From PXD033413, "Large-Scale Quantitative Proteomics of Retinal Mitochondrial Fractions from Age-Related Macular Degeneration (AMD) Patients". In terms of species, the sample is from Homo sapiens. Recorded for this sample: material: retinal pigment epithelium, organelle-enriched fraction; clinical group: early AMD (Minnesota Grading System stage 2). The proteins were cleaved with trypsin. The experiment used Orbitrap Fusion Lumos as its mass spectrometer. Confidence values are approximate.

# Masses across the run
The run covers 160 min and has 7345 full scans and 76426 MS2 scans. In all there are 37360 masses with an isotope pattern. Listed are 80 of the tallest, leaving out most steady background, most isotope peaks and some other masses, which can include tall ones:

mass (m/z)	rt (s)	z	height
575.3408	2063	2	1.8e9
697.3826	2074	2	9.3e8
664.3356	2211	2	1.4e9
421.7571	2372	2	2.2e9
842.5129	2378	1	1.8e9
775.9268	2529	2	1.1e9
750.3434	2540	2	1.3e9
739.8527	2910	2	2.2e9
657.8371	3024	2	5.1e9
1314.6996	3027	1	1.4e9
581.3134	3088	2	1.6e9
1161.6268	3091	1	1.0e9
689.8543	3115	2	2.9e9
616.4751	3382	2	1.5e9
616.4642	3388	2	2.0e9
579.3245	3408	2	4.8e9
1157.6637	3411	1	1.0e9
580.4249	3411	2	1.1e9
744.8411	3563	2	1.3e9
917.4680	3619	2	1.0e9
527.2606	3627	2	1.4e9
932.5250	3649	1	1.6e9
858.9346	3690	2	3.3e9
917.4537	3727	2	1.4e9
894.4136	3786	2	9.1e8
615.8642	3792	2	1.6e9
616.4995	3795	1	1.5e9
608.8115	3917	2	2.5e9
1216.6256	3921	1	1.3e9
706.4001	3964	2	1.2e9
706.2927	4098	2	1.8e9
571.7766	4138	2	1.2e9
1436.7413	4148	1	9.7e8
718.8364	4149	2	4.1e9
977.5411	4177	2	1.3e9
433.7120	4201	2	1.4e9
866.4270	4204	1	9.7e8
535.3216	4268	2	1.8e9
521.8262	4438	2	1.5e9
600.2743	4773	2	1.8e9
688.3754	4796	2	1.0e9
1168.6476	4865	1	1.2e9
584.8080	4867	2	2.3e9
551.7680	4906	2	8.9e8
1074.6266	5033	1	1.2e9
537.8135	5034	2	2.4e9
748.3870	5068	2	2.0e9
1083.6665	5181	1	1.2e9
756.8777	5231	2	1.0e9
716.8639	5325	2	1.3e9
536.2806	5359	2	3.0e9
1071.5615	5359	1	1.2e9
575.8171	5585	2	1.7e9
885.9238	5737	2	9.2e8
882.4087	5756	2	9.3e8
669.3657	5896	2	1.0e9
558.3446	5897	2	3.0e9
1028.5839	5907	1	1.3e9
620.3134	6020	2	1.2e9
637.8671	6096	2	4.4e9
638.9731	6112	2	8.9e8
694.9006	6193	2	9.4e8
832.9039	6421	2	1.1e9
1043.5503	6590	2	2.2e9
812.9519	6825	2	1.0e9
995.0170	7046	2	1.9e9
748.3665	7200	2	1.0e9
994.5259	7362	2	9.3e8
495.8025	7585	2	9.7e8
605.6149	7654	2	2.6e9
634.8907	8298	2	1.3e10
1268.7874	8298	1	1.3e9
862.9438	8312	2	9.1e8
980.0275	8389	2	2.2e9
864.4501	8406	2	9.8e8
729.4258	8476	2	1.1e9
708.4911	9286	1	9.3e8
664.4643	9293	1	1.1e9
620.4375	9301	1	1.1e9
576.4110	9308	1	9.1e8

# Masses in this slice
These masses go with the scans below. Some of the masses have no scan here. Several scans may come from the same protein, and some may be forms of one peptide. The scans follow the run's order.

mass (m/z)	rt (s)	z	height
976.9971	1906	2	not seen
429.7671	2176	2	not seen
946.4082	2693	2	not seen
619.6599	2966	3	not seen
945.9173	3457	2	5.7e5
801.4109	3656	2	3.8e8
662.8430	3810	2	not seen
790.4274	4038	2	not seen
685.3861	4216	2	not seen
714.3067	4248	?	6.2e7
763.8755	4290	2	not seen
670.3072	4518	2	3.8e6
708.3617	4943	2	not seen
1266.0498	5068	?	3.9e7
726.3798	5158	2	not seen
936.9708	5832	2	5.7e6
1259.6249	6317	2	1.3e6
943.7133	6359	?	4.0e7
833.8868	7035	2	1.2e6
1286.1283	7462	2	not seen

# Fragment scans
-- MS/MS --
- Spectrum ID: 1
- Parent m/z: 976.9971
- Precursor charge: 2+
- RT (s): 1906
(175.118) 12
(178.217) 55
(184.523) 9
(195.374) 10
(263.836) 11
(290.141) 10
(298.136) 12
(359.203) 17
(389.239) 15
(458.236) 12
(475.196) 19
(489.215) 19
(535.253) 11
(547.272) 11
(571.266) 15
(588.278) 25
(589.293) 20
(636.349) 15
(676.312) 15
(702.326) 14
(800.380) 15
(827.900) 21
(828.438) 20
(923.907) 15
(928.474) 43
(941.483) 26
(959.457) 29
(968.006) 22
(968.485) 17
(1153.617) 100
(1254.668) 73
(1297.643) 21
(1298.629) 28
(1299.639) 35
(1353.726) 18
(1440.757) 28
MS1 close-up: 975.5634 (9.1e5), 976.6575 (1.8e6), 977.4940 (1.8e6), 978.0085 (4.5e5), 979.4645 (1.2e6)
Suggested sequence: APESQSVTPKPLETEPSR
Assignment confidence: 99%
Annotated peaks: 175.118 (y(1)) | 298.136 (b(3)) | 359.203 (y(3)) | 589.293 (y(5)) | 800.380 (b(8)) | 828.438 (y(15)++) | 928.474 (y(8)) | 941.483 (y(17)++) | 968.006 (parent-H2O++) | 968.485 (parent-NH3++) | 1153.617 (y(10)) | 1254.668 (y(11)) | 1353.726 (y(12)) | 1440.757 (y(13))

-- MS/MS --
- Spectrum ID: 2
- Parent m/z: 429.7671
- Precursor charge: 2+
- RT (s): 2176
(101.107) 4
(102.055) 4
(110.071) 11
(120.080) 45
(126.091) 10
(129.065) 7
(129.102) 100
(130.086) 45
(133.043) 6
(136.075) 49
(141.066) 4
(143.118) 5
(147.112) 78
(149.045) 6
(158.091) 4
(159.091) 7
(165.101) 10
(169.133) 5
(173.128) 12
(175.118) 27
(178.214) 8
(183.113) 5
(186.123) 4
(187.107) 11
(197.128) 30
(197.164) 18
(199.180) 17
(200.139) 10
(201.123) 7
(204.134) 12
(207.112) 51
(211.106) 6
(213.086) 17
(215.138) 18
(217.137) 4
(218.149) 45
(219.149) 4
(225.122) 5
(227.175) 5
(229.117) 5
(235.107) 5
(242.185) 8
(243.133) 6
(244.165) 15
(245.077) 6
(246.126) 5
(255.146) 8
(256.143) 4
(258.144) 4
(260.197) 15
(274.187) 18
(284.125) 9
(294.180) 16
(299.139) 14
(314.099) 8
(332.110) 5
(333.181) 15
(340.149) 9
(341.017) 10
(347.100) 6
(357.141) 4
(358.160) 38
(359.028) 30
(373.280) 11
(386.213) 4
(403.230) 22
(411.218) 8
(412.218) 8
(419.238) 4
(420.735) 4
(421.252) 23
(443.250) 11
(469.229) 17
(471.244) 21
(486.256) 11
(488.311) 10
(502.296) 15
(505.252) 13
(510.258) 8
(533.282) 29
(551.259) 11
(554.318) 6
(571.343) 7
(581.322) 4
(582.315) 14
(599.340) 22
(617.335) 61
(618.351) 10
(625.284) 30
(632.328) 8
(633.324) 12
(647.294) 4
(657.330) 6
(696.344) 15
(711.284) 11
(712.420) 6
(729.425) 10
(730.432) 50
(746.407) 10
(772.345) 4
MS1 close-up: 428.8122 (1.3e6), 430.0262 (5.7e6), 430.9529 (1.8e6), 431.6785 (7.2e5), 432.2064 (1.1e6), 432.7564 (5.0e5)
Suggested sequence: KIEDLIK
Assignment confidence: 99%
Annotated peaks: 101.107 (a(1)) | 102.055 (E immonium) | 129.102 (y(1)-H2O) | 130.086 (y(1)-NH3) | 147.112 (y(1)) | 242.185 (b(2)) | 260.197 (y(2)) | 340.149 (internal IED-H2O) | 358.160 (internal IED) | 373.280 (y(3)) | 421.252 (parent-NH3++) | 469.229 (b(4)-NH3) | 471.244 (internal IEDL) | 486.256 (b(4)) | 488.311 (y(4)) | 571.343 (a(5)) | 581.322 (b(5)-H2O) | 582.315 (b(5)-NH3) | 599.340 (b(5)) | 712.420 (b(6)) | 730.432 (y(6))

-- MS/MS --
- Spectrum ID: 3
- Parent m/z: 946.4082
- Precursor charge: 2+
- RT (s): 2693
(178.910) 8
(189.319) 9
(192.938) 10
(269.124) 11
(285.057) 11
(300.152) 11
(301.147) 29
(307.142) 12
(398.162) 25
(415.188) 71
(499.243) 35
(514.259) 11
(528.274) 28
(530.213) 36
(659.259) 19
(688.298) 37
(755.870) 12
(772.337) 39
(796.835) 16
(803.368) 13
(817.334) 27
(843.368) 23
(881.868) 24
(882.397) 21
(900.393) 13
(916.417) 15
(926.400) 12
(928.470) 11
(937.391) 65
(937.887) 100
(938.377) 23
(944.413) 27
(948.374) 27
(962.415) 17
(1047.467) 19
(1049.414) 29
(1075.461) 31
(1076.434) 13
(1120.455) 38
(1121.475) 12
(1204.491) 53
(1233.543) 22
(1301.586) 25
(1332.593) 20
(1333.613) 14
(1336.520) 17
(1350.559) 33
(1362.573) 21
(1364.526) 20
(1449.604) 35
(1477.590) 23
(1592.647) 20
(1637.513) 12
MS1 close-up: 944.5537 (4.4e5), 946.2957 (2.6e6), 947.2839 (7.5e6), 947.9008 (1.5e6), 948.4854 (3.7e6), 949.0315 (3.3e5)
Suggested sequence: EREDEIATMEC(cam)INN(-nh3)GK
Assignment confidence: 60%
Also possible: EREDEIATMEC(cam)IN(-nh3)NGK [15%]; something unlisted [25%]
Annotated peaks (top candidate): 269.124 (b(2)-NH3) | 301.147 (y(3)) | 398.162 (b(3)-NH3) | 415.188 (b(3)) | 528.274 (y(5)) | 530.213 (b(4)) | 659.259 (b(5)) | 688.298 (y(6)) | 772.337 (b(6)) | 817.334 (y(7)) | 843.368 (b(7)) | 881.868 (y(15)++) | 926.400 (b(8)-H2O) | 937.391 (parent-H2O++) | 937.887 (parent-NH3++) | 944.413 (b(8)) | 948.374 (y(8)) | 1047.467 (a(9)) | 1049.414 (y(9)) | 1075.461 (b(9)) | 1120.455 (y(10)) | 1204.491 (b(10)) | 1233.543 (y(11)) | 1362.573 (y(12)) | 1364.526 (b(11)) | 1477.590 (b(12))

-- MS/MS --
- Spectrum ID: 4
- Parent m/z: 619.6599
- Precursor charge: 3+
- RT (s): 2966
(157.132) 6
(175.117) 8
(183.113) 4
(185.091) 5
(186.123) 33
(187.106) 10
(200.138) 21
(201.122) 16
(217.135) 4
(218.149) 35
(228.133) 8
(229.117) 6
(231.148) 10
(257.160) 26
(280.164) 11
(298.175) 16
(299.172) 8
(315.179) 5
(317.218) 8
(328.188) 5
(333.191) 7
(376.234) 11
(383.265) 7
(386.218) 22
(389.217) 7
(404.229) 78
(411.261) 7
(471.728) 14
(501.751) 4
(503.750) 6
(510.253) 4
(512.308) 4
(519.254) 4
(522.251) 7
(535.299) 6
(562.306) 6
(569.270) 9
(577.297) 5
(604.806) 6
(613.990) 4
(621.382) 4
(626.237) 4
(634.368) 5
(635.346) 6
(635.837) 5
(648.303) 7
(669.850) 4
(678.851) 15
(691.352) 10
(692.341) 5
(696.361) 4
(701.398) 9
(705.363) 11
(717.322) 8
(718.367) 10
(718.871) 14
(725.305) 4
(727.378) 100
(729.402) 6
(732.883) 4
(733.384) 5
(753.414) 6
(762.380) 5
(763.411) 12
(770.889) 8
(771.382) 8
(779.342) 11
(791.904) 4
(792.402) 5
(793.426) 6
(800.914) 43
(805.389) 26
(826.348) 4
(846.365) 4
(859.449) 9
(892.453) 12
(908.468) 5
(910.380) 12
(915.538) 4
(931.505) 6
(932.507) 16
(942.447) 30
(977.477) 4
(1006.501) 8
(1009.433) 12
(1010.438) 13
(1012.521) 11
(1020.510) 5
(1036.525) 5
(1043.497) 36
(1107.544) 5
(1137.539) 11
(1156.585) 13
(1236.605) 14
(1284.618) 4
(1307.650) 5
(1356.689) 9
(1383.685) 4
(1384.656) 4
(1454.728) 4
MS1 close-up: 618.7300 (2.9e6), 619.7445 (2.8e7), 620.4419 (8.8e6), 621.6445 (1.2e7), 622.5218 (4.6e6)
Suggested sequence: AGKFPSLLTHNENMVAK
Assignment confidence: 99%
Annotated peaks: 185.091 (internal PS) | 186.123 (internal GK) | 200.138 (y(2)-H2O) | 201.122 (y(2)-NH3) | 218.149 (y(2)) | 257.160 (b(3)) | 280.164 (internal PSL-H2O) | 298.175 (internal PSL) | 317.218 (y(3)) | 333.191 (internal GKF) | 376.234 (a(4)) | 386.218 (b(4)-H2O) | 404.229 (b(4)) | 411.261 (internal PSLL) | 471.728 (y(8)++) | 512.308 (internal PSLLT) | 522.251 (y(9)++) | 562.306 (y(5)) | 613.990 (parent-NH3+++) | 635.346 (y(11)++) | 669.850 (y(12)-H2O++) | 678.851 (y(12)++) | 691.352 (y(6)) | 696.361 (b(13)-H2O++) | 701.398 (b(7)) | 705.363 (b(13)++) | 718.367 (y(13)-H2O++) | 718.871 (y(13)-NH3++) | 727.378 (y(13)++) | 762.380 (b(14)-NH3++) | 770.889 (b(14)++) | 791.904 (y(14)-H2O++) | 792.402 (y(14)-NH3++) | 800.914 (y(14)++) | 805.389 (y(7)) | 915.538 (b(9)) | 942.447 (y(8)) | 1043.497 (y(9)) | 1156.585 (y(10)) | 1356.689 (y(12))

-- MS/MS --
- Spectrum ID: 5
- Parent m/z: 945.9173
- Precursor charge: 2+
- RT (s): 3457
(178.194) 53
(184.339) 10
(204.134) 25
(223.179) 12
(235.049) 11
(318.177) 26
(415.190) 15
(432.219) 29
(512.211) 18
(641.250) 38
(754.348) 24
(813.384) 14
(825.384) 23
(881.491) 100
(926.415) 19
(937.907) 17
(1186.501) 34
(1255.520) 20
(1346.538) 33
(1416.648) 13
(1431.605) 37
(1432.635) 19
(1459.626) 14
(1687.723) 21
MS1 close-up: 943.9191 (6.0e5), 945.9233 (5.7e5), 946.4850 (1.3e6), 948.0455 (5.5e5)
Suggested sequence: ERED(-h2o)EIATMEC(cam)INNGK
Assignment confidence: 60%
Also possible: E(-h2o)REDEIATMEC(cam)INNGK [10%]; ERE(-h2o)DEIATMEC(cam)INNGK [10%]; something unlisted [20%]
Annotated peaks (top candidate): 204.134 (y(2)) | 318.177 (y(3)) | 415.190 (b(3)) | 432.219 (y(4)) | 512.211 (b(4)) | 641.250 (b(5)) | 754.348 (b(6)) | 825.384 (b(7)) | 926.415 (b(8)) | 1186.501 (b(10)) | 1346.538 (b(11)) | 1459.626 (b(12)) | 1687.723 (b(14))

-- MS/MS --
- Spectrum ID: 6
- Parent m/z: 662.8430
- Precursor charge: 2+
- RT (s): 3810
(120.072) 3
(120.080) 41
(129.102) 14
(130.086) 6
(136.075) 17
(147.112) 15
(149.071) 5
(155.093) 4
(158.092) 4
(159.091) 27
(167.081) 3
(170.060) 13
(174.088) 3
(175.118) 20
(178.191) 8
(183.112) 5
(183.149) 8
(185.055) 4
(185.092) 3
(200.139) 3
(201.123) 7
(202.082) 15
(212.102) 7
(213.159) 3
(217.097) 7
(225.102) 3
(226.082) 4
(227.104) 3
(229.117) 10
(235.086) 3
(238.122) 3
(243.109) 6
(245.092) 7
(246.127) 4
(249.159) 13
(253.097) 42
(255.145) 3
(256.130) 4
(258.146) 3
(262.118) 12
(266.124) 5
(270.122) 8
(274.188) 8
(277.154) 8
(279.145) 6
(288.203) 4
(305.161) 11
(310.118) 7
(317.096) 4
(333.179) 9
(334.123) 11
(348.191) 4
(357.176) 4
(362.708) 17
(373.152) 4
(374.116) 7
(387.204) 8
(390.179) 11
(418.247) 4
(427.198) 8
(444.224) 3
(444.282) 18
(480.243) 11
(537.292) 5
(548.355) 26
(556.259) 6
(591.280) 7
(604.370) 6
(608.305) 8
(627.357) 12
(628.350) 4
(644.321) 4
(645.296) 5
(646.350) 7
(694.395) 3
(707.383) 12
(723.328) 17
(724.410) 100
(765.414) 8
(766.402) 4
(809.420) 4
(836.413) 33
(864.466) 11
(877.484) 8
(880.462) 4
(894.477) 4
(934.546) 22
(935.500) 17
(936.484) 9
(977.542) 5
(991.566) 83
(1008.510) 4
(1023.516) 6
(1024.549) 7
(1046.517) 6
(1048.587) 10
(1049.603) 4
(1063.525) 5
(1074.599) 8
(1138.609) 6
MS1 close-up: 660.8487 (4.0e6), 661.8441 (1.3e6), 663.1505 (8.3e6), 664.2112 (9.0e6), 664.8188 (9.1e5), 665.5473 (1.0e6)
Suggested sequence: WM(ox)GPIPPAVNAR
Assignment confidence: 99%
Annotated peaks: 158.092 (y(1)-NH3) | 159.091 (W immonium) | 175.118 (y(1)) | 270.122 (b(2)-CH4SO) | 334.123 (b(2)) | 362.708 (y(7)++) | 627.357 (y(6)) | 707.383 (y(7)-NH3) | 724.410 (y(7)) | 934.546 (y(9)) | 991.566 (y(10)) | 1074.599 (y(11)-CH4SO) | 1138.609 (y(11))
Probable co-eluting peptide: FNQVLDQFGEK (2+, m/z 662.83): 147.112 (y(1)) | 262.118 (b(2)) | 333.179 (y(3)) | 390.179 (b(3)) | 480.243 (y(4)) | 608.305 (y(5)) | 723.328 (y(6)) | 836.413 (y(7))

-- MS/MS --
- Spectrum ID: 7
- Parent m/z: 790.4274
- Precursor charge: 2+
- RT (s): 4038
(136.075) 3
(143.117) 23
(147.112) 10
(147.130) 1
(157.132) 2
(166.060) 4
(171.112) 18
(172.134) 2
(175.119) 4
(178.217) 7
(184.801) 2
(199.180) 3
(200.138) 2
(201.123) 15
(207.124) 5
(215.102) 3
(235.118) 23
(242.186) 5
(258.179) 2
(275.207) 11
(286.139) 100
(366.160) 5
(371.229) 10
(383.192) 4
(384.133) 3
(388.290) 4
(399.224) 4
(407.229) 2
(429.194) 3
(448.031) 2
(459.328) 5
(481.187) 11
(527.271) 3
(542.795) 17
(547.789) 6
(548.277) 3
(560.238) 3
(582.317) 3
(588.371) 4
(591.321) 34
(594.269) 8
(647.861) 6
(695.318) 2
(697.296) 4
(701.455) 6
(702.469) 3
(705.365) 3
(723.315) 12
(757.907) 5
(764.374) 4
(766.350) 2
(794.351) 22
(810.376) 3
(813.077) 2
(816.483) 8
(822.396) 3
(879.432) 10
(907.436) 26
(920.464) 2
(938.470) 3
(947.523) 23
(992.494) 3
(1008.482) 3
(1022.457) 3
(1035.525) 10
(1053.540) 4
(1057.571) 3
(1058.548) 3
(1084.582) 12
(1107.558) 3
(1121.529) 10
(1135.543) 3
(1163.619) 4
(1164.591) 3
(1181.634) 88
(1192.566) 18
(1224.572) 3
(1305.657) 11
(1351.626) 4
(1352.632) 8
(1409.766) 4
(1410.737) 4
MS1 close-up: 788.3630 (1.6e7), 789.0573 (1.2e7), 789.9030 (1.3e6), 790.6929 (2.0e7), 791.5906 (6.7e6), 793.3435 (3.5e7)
Suggested sequence: AVDIPHMDIEALKK
Assignment confidence: 99%
Annotated peaks: 143.117 (a(2)) | 147.112 (y(1)) | 171.112 (b(2)) | 207.124 (internal PH-CO) | 215.102 (internal VD) | 235.118 (internal PH) | 242.186 (internal LK) | 258.179 (y(2)-NH3) | 275.207 (y(2)) | 286.139 (b(3)) | 366.160 (internal PHM) | 371.229 (a(4)) | 384.133 (internal HMD) | 388.290 (y(3)) | 399.224 (b(4)) | 459.328 (y(4)) | 481.187 (internal PHMD) | 542.795 (y(9)++) | 582.317 (y(10)-H2O++) | 588.371 (y(5)) | 591.321 (y(10)++) | 594.269 (internal PHMDI) | 647.861 (y(11)++) | 701.455 (y(6)) | 723.315 (internal PHMDIE) | 764.374 (b(7)) | 816.483 (y(7)) | 947.523 (y(8)) | 992.494 (b(9)) | 1084.582 (y(9)) | 1121.529 (b(10)) | 1163.619 (y(10)-H2O) | 1181.634 (y(10)) | 1192.566 (b(11)) | 1305.657 (b(12))

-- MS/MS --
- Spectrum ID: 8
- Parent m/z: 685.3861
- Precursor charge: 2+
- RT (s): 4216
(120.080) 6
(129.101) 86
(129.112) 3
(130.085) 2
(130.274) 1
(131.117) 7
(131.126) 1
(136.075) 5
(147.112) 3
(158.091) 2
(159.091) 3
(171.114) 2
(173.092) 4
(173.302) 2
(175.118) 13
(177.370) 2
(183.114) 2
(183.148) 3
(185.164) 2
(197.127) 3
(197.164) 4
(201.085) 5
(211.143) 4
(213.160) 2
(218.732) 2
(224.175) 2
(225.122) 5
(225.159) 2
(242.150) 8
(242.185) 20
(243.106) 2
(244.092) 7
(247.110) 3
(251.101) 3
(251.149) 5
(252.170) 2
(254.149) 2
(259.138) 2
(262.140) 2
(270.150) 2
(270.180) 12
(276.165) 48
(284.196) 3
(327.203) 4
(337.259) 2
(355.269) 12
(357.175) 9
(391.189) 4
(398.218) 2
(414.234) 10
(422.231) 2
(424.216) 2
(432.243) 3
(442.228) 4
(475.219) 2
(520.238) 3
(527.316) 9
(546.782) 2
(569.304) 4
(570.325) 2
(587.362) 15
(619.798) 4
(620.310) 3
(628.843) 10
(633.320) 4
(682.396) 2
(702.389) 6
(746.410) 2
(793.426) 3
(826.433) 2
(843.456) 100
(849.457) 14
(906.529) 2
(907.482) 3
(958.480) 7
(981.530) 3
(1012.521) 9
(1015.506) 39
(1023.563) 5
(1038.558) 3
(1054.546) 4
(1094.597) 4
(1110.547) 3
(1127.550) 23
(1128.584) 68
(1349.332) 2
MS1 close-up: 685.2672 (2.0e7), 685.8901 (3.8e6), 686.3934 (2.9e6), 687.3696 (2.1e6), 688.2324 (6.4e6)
Suggested sequence: IKIGDPLLEDTR
Assignment confidence: 99%
Annotated peaks: 129.112 (R immonium) | 158.091 (y(1)-NH3) | 171.114 (internal IG) | 175.118 (y(1)) | 183.148 (internal PL-CO) | 211.143 (internal PL) | 224.175 (b(2)-H2O) | 225.159 (b(2)-NH3) | 242.185 (b(2)) | 259.138 (y(2)-NH3) | 276.165 (y(2)) | 337.259 (b(3)-H2O) | 355.269 (b(3)) | 391.189 (y(3)) | 414.234 (internal KIGD) | 422.231 (y(7)++) | 520.238 (y(4)) | 527.316 (b(5)) | 628.843 (y(11)++) | 633.320 (y(5)) | 746.410 (y(6)) | 826.433 (y(7)-NH3) | 843.456 (y(7)) | 958.480 (y(8)) | 1015.506 (y(9)) | 1094.597 (b(10)) | 1128.584 (y(10))

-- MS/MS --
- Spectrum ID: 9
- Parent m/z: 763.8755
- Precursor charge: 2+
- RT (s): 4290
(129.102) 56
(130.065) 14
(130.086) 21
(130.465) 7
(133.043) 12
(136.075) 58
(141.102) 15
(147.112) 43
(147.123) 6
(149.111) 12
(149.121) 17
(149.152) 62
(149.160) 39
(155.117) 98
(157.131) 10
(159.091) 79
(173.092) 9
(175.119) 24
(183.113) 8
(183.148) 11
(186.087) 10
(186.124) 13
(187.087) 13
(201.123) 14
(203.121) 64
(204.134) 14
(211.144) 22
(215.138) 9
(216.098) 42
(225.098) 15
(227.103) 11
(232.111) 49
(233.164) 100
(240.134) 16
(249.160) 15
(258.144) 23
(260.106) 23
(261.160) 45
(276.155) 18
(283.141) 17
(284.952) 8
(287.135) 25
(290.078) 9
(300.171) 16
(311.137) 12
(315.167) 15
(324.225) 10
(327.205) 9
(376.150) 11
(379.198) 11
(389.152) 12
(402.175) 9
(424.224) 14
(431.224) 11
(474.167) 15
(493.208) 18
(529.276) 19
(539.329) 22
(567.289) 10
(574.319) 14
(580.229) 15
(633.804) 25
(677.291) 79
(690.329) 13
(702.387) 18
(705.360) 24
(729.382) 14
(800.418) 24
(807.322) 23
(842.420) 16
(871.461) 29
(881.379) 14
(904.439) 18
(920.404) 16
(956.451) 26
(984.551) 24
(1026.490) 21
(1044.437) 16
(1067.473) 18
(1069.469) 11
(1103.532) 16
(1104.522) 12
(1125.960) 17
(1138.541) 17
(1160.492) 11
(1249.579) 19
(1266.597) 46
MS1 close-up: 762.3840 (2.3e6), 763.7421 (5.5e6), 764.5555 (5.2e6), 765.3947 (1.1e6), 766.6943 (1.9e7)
Suggested sequence: FIYFNHMNLAEK
Assignment confidence: 99%
Annotated peaks: 129.102 (y(1)-H2O) | 130.086 (y(1)-NH3) | 136.075 (Y immonium) | 147.112 (y(1)) | 233.164 (a(2)) | 258.144 (y(2)-H2O) | 261.160 (b(2)) | 276.155 (y(2)) | 424.224 (b(3)) | 574.319 (y(5)) | 633.804 (y(10)++) | 705.360 (y(6)) | 842.420 (y(7)) | 956.451 (y(8)) | 1067.473 (b(8)) | 1103.532 (y(9)) | 1249.579 (y(10)-NH3) | 1266.597 (y(10))

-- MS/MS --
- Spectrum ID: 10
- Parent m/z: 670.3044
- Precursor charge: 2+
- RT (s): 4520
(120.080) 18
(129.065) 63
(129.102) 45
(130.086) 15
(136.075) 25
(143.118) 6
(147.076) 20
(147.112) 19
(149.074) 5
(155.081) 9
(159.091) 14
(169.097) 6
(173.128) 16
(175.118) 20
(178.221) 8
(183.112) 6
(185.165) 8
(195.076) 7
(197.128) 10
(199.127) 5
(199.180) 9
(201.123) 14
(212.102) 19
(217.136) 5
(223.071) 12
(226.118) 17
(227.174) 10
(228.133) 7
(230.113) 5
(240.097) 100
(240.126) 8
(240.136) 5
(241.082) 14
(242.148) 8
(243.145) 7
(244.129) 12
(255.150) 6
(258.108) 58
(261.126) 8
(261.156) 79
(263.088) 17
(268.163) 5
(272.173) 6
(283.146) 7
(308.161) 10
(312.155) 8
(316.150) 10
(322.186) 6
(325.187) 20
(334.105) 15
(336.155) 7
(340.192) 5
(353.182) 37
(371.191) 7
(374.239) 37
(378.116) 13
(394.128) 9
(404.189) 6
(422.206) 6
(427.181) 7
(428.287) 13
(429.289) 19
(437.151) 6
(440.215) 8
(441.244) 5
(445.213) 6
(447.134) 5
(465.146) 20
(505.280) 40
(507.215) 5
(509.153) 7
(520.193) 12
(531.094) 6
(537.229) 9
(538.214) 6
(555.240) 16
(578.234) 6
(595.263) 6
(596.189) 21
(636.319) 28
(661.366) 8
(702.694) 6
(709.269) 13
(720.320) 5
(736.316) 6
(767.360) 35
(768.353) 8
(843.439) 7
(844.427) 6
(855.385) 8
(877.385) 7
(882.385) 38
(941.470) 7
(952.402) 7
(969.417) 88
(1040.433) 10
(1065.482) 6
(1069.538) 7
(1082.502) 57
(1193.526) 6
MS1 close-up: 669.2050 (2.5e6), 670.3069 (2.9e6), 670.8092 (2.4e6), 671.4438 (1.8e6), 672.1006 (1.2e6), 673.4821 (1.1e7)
Suggested sequence: EQLSDMMMINK
Assignment confidence: 99%
Annotated peaks: 129.102 (y(1)-H2O) | 130.086 (y(1)-NH3) | 147.112 (y(1)) | 173.128 (internal LS-CO) | 183.112 (internal LS-H2O) | 201.123 (internal LS) | 228.133 (internal IN) | 230.113 (a(2)) | 240.097 (b(2)-H2O) | 241.082 (b(2)-NH3) | 242.148 (internal QL) | 243.145 (y(2)-H2O) | 244.129 (y(2)-NH3) | 258.108 (b(2)) | 261.156 (y(2)) | 263.088 (internal MM) | 316.150 (internal LSD) | 334.105 (internal SDM) | 353.182 (b(3)-H2O) | 371.191 (b(3)) | 374.239 (y(3)) | 378.116 (internal DMM) | 394.128 (internal MMM) | 440.215 (b(4)-H2O) | 465.146 (internal SDMM) | 505.280 (y(4)) | 507.215 (internal MMMI) | 509.153 (internal DMMM) | 555.240 (b(5)-H2O) | 636.319 (y(5)) | 767.360 (y(6)) | 882.385 (y(7)) | 969.417 (y(8)) | 1065.482 (y(9)-NH3) | 1082.502 (y(9)) | 1193.526 (y(10)-NH3)

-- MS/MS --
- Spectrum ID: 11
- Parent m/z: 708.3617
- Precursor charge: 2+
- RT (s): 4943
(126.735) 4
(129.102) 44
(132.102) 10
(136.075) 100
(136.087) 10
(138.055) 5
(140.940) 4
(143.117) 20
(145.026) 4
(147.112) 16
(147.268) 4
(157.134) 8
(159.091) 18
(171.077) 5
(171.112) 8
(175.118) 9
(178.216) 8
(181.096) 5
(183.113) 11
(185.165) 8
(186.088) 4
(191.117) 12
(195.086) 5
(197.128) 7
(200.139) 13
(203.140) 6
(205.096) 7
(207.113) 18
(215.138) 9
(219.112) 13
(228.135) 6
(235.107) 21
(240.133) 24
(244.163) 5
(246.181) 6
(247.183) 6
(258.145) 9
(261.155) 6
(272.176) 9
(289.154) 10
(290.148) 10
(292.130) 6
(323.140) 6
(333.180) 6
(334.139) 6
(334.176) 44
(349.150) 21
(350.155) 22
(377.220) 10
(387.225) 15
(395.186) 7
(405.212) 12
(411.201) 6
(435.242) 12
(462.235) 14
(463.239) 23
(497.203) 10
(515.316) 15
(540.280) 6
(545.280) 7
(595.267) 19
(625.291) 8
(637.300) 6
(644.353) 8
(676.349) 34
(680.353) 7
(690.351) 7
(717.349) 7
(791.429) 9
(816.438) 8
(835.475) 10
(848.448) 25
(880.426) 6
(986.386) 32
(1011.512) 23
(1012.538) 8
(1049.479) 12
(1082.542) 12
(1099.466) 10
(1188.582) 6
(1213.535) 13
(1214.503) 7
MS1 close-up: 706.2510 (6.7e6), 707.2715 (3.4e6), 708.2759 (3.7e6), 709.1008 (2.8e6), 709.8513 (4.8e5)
Suggested sequence: GIYAYGFEKPSAI
Assignment confidence: 99%
Annotated peaks: 132.102 (y(1)) | 136.075 (Y immonium) | 143.117 (a(2)) | 171.112 (b(2)) | 203.140 (y(2)) | 292.130 (internal AYG) | 334.139 (internal GFE) | 334.176 (b(3)) | 377.220 (a(4)) | 387.225 (y(4)) | 405.212 (b(4)) | 462.235 (internal GFEK) | 497.203 (internal YGFE) | 515.316 (y(5)) | 625.291 (b(6)) | 644.353 (y(6)) | 791.429 (y(7)) | 848.448 (y(8)) | 1011.512 (y(9)) | 1082.542 (y(10))

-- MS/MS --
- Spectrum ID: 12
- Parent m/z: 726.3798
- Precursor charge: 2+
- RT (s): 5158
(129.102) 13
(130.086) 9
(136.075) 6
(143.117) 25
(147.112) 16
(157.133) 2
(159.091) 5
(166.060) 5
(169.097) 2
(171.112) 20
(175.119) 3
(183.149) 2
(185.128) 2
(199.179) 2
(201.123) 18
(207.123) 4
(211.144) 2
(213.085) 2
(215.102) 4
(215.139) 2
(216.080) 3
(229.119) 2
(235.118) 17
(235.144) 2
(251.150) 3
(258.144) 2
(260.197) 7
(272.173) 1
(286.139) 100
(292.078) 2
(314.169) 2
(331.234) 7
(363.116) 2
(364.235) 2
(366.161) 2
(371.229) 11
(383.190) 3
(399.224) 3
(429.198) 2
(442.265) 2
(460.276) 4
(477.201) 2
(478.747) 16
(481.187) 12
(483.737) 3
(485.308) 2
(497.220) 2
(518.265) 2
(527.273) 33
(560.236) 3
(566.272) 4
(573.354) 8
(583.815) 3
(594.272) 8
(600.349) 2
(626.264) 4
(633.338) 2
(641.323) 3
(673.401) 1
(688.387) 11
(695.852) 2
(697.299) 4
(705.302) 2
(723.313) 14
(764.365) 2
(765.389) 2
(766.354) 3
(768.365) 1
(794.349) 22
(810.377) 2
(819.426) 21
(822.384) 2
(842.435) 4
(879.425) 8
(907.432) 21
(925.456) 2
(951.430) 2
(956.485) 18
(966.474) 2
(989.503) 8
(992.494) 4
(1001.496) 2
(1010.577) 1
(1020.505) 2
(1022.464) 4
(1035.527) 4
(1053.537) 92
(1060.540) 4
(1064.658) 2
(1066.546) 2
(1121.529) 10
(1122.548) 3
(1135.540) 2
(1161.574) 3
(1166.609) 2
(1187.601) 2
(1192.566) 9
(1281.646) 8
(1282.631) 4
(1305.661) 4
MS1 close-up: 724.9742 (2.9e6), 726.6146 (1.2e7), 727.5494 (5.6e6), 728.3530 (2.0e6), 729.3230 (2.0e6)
Against scan 7, this peptide measures about 128.10 Da lighter. The peaks in common include that scan's b(2), b(3), b(4), b(9), b(10), b(11), b(12) and y(1). Moved by the same mass: scan 7's y(3) to 260.197 (y(2) here), y(4) to 331.234 (y(3) here), y(5) to 460.276 (y(4) here), y(6) to 573.354 (y(5) here), y(7) to 688.387 (y(6) here).
Suggested sequence: AVDIPHMDIEALK
Assignment confidence: 99%
Annotated peaks: 129.102 (y(1)-H2O) | 130.086 (y(1)-NH3) | 143.117 (a(2)) | 147.112 (y(1)) | 157.133 (internal AL-CO) | 171.112 (b(2)) | 183.149 (internal IP-CO) | 185.128 (internal AL) | 201.123 (internal DI-CO) | 207.123 (internal PH-CO) | 211.144 (internal IP) | 215.102 (internal VD) | 229.119 (internal DI) | 235.118 (internal PH) | 258.144 (a(3)) | 260.197 (y(2)) | 286.139 (b(3)) | 314.169 (internal IEA) | 331.234 (y(3)) | 366.161 (internal PHM) | 371.229 (a(4)) | 399.224 (b(4)) | 429.198 (internal DIEA) | 442.265 (y(4)-H2O) | 460.276 (y(4)) | 478.747 (y(8)++) | 481.187 (internal PHMD) | 497.220 (internal HMDI) | 518.265 (y(9)-H2O++) | 527.273 (y(9)++) | 573.354 (y(5)) | 583.815 (y(10)++) | 594.272 (internal PHMDI) | 633.338 (b(6)) | 641.323 (y(11)++) | 688.387 (y(6)) | 723.313 (internal PHMDIE) | 819.426 (y(7)) | 956.485 (y(8)) | 992.494 (b(9)) | 1035.527 (y(9)-H2O) | 1053.537 (y(9)) | 1121.529 (b(10)) | 1192.566 (b(11)) | 1281.646 (y(11)) | 1305.661 (b(12))

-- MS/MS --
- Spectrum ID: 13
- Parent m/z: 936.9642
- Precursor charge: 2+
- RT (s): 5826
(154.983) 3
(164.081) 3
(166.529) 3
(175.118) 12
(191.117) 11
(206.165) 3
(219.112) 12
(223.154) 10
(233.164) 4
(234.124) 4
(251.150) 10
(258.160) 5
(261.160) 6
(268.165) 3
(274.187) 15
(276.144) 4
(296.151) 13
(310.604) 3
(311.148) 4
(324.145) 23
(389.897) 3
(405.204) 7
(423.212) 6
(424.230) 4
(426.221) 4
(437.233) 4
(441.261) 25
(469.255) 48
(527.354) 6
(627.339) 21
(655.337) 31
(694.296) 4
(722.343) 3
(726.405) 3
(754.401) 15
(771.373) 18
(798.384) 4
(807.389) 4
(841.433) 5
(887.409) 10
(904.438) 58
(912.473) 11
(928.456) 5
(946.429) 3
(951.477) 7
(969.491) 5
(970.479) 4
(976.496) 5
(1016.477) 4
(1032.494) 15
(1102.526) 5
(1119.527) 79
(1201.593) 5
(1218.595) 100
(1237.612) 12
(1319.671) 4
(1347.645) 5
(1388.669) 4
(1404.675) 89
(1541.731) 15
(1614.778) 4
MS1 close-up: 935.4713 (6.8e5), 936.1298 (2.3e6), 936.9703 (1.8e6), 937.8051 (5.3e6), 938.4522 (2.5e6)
Suggested sequence: AFIHWVSQPLMC(cam)EVR
Assignment confidence: 99%
Annotated peaks: 175.118 (y(1)) | 191.117 (a(2)) | 219.112 (b(2)) | 223.154 (internal IH-CO) | 233.164 (internal FI-CO) | 251.150 (internal IH) | 261.160 (internal FI) | 274.187 (y(2)) | 296.151 (internal HW-CO) | 324.145 (internal HW) | 423.212 (internal HWV) | 441.261 (a(4)) | 469.255 (b(4)) | 627.339 (a(5)) | 655.337 (b(5)) | 694.296 (y(5)) | 726.405 (a(6)) | 754.401 (b(6)) | 771.373 (y(12)++) | 807.389 (y(6)) | 841.433 (b(7)) | 887.409 (y(7)-NH3) | 904.438 (y(7)) | 928.456 (parent-NH3++) | 951.477 (b(8)-H2O) | 969.491 (b(8)) | 1032.494 (y(8)) | 1119.527 (y(9)) | 1218.595 (y(10)) | 1404.675 (y(11)) | 1541.731 (y(12))

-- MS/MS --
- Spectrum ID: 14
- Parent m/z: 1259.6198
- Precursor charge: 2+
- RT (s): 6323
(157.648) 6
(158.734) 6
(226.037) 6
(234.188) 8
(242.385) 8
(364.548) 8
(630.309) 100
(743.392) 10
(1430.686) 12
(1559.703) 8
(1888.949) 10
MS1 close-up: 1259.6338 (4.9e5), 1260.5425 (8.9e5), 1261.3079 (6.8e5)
Suggested sequence: AKPYEGSILEADC(cam)DILIPAAS(fo)EK
Assignment confidence: 35%
Also possible: something unlisted [65%]
Annotated peaks: 630.309 (y(6)) | 743.392 (y(7)) | 1430.686 (y(13)) | 1888.949 (b(17))

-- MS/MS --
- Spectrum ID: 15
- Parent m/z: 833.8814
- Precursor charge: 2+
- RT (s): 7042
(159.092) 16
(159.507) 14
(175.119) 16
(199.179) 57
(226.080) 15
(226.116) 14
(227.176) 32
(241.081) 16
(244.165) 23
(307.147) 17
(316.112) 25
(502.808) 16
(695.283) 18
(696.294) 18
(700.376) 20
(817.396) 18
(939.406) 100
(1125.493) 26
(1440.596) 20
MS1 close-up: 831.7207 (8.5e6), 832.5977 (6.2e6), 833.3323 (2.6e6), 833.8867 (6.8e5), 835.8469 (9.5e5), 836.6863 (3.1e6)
Suggested sequence: LLAEDWPFGAEMC(cam)K
Assignment confidence: 90%
Annotated peaks: 159.092 (W immonium) | 199.179 (a(2)) | 227.176 (b(2)) | 307.147 (y(2)) | 316.112 (internal AED) | 695.283 (y(6)) | 939.406 (y(8)) | 1125.493 (y(9)) | 1440.596 (y(12))

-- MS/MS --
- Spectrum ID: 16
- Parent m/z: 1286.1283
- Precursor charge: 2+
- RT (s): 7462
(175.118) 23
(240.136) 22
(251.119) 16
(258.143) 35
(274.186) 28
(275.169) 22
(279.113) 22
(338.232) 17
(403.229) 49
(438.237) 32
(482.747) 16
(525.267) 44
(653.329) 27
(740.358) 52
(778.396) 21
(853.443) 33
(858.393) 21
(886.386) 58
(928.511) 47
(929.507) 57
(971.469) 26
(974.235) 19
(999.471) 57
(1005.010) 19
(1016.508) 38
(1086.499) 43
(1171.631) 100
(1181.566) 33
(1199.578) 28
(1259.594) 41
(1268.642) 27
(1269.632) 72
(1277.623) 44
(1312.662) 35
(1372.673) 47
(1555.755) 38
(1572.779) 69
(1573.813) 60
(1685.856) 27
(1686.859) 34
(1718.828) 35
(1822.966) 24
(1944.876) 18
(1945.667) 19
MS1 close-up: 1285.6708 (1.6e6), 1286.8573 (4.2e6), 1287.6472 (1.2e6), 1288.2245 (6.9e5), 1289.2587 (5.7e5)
Suggested sequence: MFLGDNAHLSIINEYLSQSYQK
Assignment confidence: 99%
Annotated peaks: 251.119 (a(2)) | 258.143 (y(2)-NH3) | 275.169 (y(2)) | 279.113 (b(2)) | 438.237 (y(3)) | 525.267 (y(4)) | 653.329 (y(5)) | 740.358 (y(6)) | 778.396 (b(14)++) | 853.443 (y(7)) | 858.393 (a(8)) | 886.386 (b(8)) | 999.471 (b(9)) | 1016.508 (y(8)) | 1086.499 (b(10)) | 1181.566 (b(11)-H2O) | 1199.578 (b(11)) | 1259.594 (y(10)) | 1277.623 (parent-NH3++) | 1312.662 (b(12)) | 1372.673 (y(11)) | 1555.755 (b(14)) | 1572.779 (y(13)) | 1685.856 (y(14)) | 1686.859 (y(14) M+1) | 1718.828 (b(15)) | 1822.966 (y(15))

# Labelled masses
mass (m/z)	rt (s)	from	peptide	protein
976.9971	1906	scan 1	APESQSVTPKPLETEPSR	SLC41A3
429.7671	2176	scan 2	KIEDLIK	DCTN3
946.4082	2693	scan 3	EREDEIATMEC(cam)INN(-nh3)GK (uncertain)	ALDH9A1, if the peptide is right
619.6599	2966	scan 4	AGKFPSLLTHNENMVAK	RPL10A
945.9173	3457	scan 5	ERED(-h2o)EIATMEC(cam)INNGK (site uncertain)	ALDH9A1
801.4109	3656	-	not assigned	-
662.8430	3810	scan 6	WM(ox)GPIPPAVNAR	GSTK1
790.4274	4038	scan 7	AVDIPHMDIEALKK	RPL10A
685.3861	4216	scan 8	IKIGDPLLEDTR	ALDH9A1
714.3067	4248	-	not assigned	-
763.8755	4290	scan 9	FIYFNHMNLAEK	CCZ1
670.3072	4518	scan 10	EQLSDMMMINK	IQGAP1
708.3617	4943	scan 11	GIYAYGFEKPSAI	EIF4A1 (or a close relative)
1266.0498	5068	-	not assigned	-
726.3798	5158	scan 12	AVDIPHMDIEALK	RPL10A
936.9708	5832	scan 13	AFIHWVSQPLMC(cam)EVR	QARS1
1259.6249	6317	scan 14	AKPYEGSILEADC(cam)DILIPAAS(fo)EK (only a guess)	GLUD1, if the peptide is right
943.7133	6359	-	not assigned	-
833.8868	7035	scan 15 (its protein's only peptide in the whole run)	LLAEDWPFGAEMC(cam)K	EDNRB (rests on one peptide)
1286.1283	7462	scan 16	MFLGDNAHLSIINEYLSQSYQK	IQGAP1

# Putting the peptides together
- Scans 4, 7 and 12: 3 peptides of Large ribosomal subunit protein uL1 (RPL10A, P62906). These scans cover residues 79-92 and 131-147 of its 217 residues.
- Scans 5 and 8: 2 peptides of 4-trimethylaminobutyraldehyde dehydrogenase (ALDH9A1, P49189). These scans cover residues 86-101 and 315-326 of its 494 residues. Scan 3 may belong here too.
- Scans 10 and 16: 2 peptides of Ras GTPase-activating-like protein IQGAP1 (IQGAP1, P46940). These scans cover residues 943-953 and 1240-1261 of its 1657 residues.